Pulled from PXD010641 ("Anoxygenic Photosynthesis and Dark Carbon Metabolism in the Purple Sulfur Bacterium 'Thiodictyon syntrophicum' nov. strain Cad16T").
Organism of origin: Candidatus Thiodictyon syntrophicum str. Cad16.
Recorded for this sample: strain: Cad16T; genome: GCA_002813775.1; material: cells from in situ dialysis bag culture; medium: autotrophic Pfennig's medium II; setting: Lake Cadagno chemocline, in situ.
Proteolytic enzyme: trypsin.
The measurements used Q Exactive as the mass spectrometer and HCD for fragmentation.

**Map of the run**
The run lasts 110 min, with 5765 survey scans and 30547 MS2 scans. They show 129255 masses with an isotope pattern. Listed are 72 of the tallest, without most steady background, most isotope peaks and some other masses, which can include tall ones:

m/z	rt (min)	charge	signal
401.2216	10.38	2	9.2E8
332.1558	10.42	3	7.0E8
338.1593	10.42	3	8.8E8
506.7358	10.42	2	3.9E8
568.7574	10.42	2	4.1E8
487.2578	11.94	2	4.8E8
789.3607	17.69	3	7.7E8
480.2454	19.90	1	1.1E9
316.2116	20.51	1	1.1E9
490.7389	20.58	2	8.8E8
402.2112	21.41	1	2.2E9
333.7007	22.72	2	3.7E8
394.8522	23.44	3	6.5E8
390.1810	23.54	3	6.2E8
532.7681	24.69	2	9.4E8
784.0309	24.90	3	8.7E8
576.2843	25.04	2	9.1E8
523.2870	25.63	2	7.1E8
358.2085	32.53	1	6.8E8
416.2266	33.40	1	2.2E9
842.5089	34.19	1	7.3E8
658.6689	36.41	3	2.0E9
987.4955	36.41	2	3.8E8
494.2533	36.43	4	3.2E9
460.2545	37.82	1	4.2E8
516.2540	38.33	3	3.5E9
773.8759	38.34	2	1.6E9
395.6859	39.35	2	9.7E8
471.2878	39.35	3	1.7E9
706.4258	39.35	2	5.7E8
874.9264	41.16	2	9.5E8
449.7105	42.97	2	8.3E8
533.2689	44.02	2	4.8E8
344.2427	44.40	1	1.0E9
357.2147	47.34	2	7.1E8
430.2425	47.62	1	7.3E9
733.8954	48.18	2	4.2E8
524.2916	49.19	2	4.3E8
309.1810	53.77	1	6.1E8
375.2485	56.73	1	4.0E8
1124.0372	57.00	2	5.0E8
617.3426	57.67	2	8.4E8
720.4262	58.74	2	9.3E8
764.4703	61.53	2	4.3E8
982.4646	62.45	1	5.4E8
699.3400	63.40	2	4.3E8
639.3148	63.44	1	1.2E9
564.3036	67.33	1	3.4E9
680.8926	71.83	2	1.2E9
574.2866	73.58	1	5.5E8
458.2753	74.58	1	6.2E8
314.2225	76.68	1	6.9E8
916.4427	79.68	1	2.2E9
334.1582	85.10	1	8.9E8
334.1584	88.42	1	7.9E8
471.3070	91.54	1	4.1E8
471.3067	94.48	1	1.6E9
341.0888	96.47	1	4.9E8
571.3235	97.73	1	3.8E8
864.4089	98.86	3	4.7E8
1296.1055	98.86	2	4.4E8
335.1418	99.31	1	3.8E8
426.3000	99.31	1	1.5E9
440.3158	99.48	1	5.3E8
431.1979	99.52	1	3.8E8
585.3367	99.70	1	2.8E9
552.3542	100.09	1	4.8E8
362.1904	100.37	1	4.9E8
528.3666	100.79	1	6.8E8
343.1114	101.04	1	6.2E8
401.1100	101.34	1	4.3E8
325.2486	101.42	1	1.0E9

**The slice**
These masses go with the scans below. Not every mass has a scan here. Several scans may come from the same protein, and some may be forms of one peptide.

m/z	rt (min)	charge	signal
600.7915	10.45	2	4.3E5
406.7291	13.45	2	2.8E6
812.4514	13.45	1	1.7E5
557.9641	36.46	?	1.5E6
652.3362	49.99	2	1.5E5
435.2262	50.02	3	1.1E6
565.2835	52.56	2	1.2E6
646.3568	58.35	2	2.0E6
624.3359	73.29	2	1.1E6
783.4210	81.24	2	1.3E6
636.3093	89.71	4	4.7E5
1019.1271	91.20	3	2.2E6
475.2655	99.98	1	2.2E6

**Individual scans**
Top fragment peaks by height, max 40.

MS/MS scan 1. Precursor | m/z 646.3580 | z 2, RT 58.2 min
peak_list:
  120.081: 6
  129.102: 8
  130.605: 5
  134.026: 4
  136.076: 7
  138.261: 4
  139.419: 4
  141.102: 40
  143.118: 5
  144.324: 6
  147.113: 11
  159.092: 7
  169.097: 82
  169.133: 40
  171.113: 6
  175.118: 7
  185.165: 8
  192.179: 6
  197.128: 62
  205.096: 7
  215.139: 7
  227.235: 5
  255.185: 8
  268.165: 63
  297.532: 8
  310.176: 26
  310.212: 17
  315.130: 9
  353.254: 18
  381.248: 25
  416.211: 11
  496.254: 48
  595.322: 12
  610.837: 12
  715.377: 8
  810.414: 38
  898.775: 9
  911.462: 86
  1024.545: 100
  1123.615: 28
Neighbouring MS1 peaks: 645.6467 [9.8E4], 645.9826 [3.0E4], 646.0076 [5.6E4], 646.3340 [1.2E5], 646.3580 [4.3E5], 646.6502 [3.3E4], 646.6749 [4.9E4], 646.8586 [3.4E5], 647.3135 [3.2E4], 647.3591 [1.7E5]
Peaks accounted for: {"y1 +K": 147.113, "y2 +Y": 310.176, "y3 +W": 496.254, "y4 +V": 595.322, "y6 +SQ": 810.414, "y7 +T": 911.462, "y8 +L": 1024.545, "y9 +V": 1123.615, "y10^2 +P": 610.837, "b2 +AP": 169.097, "b3 +V": 268.165, "b4 +L": 381.248, "y1-18": 129.102, "a2": 141.102, "a4": 353.254, "int. PV-28": 169.133, "int. PV": 197.128, "int. LT": 215.139, "int. PVL": 310.212, "int. TSQV": 416.211, "Y immonium": 136.076, "W immonium": 159.092}
Leading candidate: APVLTSQVWYK [firm]

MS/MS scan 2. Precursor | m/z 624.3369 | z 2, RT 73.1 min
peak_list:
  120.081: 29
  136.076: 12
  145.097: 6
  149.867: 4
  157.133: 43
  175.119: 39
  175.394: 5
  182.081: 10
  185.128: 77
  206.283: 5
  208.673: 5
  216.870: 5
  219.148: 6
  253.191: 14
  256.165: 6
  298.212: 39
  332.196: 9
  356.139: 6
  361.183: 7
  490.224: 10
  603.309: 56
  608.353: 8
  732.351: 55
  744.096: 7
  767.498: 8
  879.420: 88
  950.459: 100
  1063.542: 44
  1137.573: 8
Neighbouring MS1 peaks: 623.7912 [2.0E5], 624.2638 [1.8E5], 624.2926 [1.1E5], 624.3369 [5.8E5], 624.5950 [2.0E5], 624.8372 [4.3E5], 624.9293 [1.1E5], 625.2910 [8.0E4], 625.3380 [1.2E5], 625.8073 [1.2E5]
Peaks accounted for: {"y1 +R": 175.119, "y3 +AD": 361.183, "y4 +E": 490.224, "y5 +L": 603.309, "y6 +E": 732.351, "y7 +F": 879.420, "y8 +A": 950.459, "y9 +I": 1063.542, "b2 +LA": 185.128, "b3 +I": 298.212, "a2": 157.133, "int. AIA": 256.165, "int. IAF": 332.196, "F immonium": 120.081}
Leading candidate: LAIAFELEADR [firm]

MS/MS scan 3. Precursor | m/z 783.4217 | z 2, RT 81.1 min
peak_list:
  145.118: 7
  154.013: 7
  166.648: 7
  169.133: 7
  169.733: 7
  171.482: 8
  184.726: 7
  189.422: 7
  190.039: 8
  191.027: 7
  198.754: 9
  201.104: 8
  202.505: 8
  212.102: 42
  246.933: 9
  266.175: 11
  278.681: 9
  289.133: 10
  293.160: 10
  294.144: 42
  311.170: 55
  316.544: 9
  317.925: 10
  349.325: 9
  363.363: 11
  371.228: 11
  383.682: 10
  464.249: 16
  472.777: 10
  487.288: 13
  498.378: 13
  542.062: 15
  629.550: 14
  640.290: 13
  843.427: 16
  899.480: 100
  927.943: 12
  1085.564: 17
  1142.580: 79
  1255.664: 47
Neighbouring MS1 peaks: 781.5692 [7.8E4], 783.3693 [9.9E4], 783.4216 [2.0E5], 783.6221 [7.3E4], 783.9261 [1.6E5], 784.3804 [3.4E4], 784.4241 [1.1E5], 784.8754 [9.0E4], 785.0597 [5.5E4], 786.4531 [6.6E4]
Peaks accounted for: {"y8": 899.480, "y9 +W": 1085.564, "y10 +G": 1142.580, "y11 +I": 1255.664, "b2 +NP": 212.102, "b3 +V": 311.170, "y3-17": 371.228, "b3-18": 293.160, "b3-17": 294.144, "b5-17": 464.249, "int. PGDLEQ": 640.290}
Leading candidate: NPVIGWPGDLEQLK [good]

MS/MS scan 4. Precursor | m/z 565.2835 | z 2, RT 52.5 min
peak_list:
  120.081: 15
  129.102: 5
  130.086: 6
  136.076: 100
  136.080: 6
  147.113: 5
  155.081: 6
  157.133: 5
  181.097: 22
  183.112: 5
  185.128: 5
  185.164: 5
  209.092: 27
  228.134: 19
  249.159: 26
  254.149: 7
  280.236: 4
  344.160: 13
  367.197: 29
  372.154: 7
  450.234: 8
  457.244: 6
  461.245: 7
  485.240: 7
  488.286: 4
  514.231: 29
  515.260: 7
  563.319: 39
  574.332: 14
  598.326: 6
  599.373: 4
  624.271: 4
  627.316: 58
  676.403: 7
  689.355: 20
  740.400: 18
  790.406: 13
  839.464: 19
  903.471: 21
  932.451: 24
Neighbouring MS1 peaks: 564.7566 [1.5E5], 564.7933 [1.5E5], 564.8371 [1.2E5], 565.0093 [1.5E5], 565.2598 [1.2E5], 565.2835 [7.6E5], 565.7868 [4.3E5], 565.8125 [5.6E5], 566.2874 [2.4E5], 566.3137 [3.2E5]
Peaks accounted for: {"y1 +K": 147.113, "y3 +GY": 367.197, "y4 +M(+15.99)": 514.231, "y5 +L": 627.316, "y6 +L": 740.400, "y7 +Y": 903.471, "y1-18": 129.102, "y1-17": 130.086, "y4-64": 450.234, "y5-64": 563.319, "y6-64": 676.403, "y7-64": 839.464, "b2-18": 209.092, "b3-18": 372.154, "b4-18": 485.240, "b5-18": 598.326, "Y immonium": 136.076}
Leading candidate: EPYLLM(+15.99)GYK [firm]

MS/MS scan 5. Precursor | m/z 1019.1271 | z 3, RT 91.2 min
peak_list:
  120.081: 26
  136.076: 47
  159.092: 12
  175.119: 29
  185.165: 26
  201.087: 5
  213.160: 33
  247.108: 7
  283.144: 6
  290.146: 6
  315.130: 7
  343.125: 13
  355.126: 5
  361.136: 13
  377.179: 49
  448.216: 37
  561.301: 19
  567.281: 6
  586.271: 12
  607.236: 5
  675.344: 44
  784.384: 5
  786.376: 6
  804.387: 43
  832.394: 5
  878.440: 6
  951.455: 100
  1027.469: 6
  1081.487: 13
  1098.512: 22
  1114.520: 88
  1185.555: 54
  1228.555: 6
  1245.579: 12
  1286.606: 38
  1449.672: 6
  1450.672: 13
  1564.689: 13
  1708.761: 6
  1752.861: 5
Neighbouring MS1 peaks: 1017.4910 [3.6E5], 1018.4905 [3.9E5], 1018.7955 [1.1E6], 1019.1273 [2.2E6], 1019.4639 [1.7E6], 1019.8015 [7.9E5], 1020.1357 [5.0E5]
Peaks accounted for: {"y1 +R": 175.119, "y2 +D": 290.146, "y3 +S": 377.179, "y4 +A": 448.216, "y5 +L": 561.301, "y6 +N": 675.344, "y7 +E": 804.387, "y8 +F": 951.455, "y9 +Y": 1114.520, "y10 +A": 1185.555, "y11 +T": 1286.606, "y12 +Y": 1449.672, "y13 +D": 1564.689, "y15 +GS": 1708.761, "b2 +IV": 213.160, "b8": 784.384, "b10 +EN": 1027.469, "b11 +A": 1098.512, "b12 +F": 1245.579, "y7-18": 786.376, "b6-17": 567.281, "b11-17": 1081.487, "b12-17": 1228.555, "a2": 185.165, "int. AE": 201.087, "int. AEN": 315.130, "int. TGSD": 361.136, "F immonium": 120.081, "Y immonium": 136.076, "y12 13C": 1450.672}
Leading candidate: IVAENGAEENAFTGSDYTAYFENLASDR with an M+1 precursor [firm]

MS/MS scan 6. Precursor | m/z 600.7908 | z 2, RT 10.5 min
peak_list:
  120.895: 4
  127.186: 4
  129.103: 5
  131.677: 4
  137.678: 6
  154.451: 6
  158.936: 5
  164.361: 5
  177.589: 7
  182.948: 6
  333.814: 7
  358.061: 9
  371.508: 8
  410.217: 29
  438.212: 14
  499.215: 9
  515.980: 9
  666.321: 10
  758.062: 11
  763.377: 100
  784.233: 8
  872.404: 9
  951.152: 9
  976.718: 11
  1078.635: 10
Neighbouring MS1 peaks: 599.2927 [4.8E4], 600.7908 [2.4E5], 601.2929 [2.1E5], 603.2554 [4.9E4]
Peaks accounted for: {"y6": 666.321, "y7 +P": 763.377, "b5": 438.212, "a5": 410.217}
Leading candidate: GTAAHPAGEFSR [tentative]

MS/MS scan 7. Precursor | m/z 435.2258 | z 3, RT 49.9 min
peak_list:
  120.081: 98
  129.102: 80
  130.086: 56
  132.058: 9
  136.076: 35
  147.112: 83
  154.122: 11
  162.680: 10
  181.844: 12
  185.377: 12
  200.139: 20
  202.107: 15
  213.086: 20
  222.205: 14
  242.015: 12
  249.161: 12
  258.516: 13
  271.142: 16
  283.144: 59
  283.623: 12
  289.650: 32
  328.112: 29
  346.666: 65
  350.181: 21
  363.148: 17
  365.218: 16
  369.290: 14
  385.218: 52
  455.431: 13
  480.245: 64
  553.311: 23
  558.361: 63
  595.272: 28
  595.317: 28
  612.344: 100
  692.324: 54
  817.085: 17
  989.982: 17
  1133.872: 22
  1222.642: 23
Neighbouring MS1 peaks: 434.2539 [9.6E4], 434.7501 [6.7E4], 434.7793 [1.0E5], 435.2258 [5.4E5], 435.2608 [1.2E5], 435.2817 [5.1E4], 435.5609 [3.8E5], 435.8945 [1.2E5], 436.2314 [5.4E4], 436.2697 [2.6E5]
Peaks accounted for: {"y1 +K": 147.112, "y3 +FA": 365.218, "y4 +D": 480.245, "y5 +D": 595.272, "y6 +P": 692.324, "y6^2": 346.666, "y10^2": 595.317, "b4^2": 249.161, "b5 +D": 612.344, "y1-18": 129.102, "y1-17": 130.086, "a2": 200.139, "int. DP": 213.086, "int. DPD": 328.112, "int. RLD": 385.218, "F immonium": 120.081}
Leading candidate: NLRLDPDDFAK [firm]

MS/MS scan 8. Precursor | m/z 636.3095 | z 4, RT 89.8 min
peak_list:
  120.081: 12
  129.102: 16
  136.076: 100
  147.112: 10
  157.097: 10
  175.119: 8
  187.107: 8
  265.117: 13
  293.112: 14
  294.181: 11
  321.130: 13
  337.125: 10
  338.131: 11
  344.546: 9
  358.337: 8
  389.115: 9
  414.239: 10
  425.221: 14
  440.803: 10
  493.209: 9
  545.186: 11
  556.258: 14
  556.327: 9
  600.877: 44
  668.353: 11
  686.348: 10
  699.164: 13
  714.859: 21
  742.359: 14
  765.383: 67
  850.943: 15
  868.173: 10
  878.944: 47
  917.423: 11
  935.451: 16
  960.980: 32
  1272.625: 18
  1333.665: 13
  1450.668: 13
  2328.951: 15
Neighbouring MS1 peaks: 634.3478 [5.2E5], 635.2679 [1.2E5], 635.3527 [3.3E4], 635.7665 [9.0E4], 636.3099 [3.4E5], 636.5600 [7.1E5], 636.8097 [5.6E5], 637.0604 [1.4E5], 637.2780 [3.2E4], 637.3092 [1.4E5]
Peaks accounted for: {"y1 +K": 147.112, "y2 +F": 294.181, "y3 +M": 425.221, "y4 +M": 556.258, "y7 +LEH": 935.451, "y10 +SHL": 1272.625, "y11^2 +V": 686.348, "y12^2 +G": 714.859, "y13^2 +T": 765.383, "y16^2 +GGI": 878.944, "b2 +VG": 157.097, "a2": 129.102, "int. VS": 187.107, "int. YE-28": 265.117, "int. YE": 293.112, "F immonium": 120.081, "Y immonium": 136.076}
Leading candidate: VGSSYEYGGITGVSHLLEHMMFK [firm]

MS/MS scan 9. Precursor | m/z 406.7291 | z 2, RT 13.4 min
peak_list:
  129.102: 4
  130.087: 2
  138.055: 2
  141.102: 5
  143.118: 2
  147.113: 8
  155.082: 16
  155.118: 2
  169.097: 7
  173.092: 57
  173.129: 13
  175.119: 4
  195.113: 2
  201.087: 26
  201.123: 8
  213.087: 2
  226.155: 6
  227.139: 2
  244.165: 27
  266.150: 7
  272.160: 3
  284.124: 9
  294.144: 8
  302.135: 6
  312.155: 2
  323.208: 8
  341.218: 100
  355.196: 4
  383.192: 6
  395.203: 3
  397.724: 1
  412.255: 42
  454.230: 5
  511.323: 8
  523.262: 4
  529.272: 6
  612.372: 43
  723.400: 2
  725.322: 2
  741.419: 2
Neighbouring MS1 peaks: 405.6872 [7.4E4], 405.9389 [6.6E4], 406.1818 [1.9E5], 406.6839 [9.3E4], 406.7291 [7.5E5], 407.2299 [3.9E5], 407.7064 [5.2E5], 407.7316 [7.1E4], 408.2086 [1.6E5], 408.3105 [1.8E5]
Peaks accounted for: {"y1 +K": 147.113, "y2 +P": 244.165, "y3 +P": 341.218, "y4 +A": 412.255, "y5 +V": 511.323, "y6 +T": 612.372, "y7 +E": 741.419, "b2 +AE": 201.087, "b3 +T": 302.135, "y1-18": 129.102, "y1-17": 130.087, "y2-18": 226.155, "y2-17": 227.139, "y3-18": 323.208, "y7-18": 723.400, "b3-18": 284.124, "b4-18": 383.192, "b5-18": 454.230, "a2": 173.092, "prec-18^2": 397.724, "int. AP-28": 141.102, "int. AP": 169.097, "int. TV-28": 173.129, "int. PP": 195.113, "int. TV": 201.123, "int. APP": 266.150, "int. TVA": 272.160}
Leading candidate: AETVAPPK [firm]

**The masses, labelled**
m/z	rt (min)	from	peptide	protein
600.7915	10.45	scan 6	GTAAHPAGEFSR (uncertain)	Peptidase M16 (A0A2K8UBG6), if the peptide is right
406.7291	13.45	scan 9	AETVAPPK	Peptidase M16 (A0A2K8UBG6)
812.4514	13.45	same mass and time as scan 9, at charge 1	AETVAPPK	Peptidase M16 (A0A2K8UBG6)
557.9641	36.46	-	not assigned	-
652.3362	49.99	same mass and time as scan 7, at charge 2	NLRLDPDDFAK	Peptidase M16 (A0A2K8UBG6)
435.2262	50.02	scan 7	NLRLDPDDFAK	Peptidase M16 (A0A2K8UBG6)
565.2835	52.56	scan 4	EPYLLM(+15.99)GYK	Peptidase M16 (A0A2K8UBG6)
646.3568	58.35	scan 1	APVLTSQVWYK	Peptidase M16 (A0A2K8UBG6)
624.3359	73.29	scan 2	LAIAFELEADR	Peptidase M16 (A0A2K8UBG6)
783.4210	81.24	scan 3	NPVIGWPGDLEQLK	Peptidase M16 (A0A2K8UBG6)
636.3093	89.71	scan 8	VGSSYEYGGITGVSHLLEHMMFK	Peptidase M16 (A0A2K8UBG6)
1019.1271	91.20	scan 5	IVAENGAEENAFTGSDYTAYFENLASDR with an M+1 precursor	Peptidase M16 (A0A2K8UBG6)
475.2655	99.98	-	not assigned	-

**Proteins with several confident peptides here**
- Scans 1, 2, 3, 4, 5, 7, 8 and 9: 8 peptides of Peptidase M16 (THSYN_19610, A0A2K8UBG6, Candidatus Thiodictyon). These scans cover residues 51-84, 97-135, 138-148, 185-198, 241-248 and 269-277 of its 467 residues. Scan 6 may belong here too.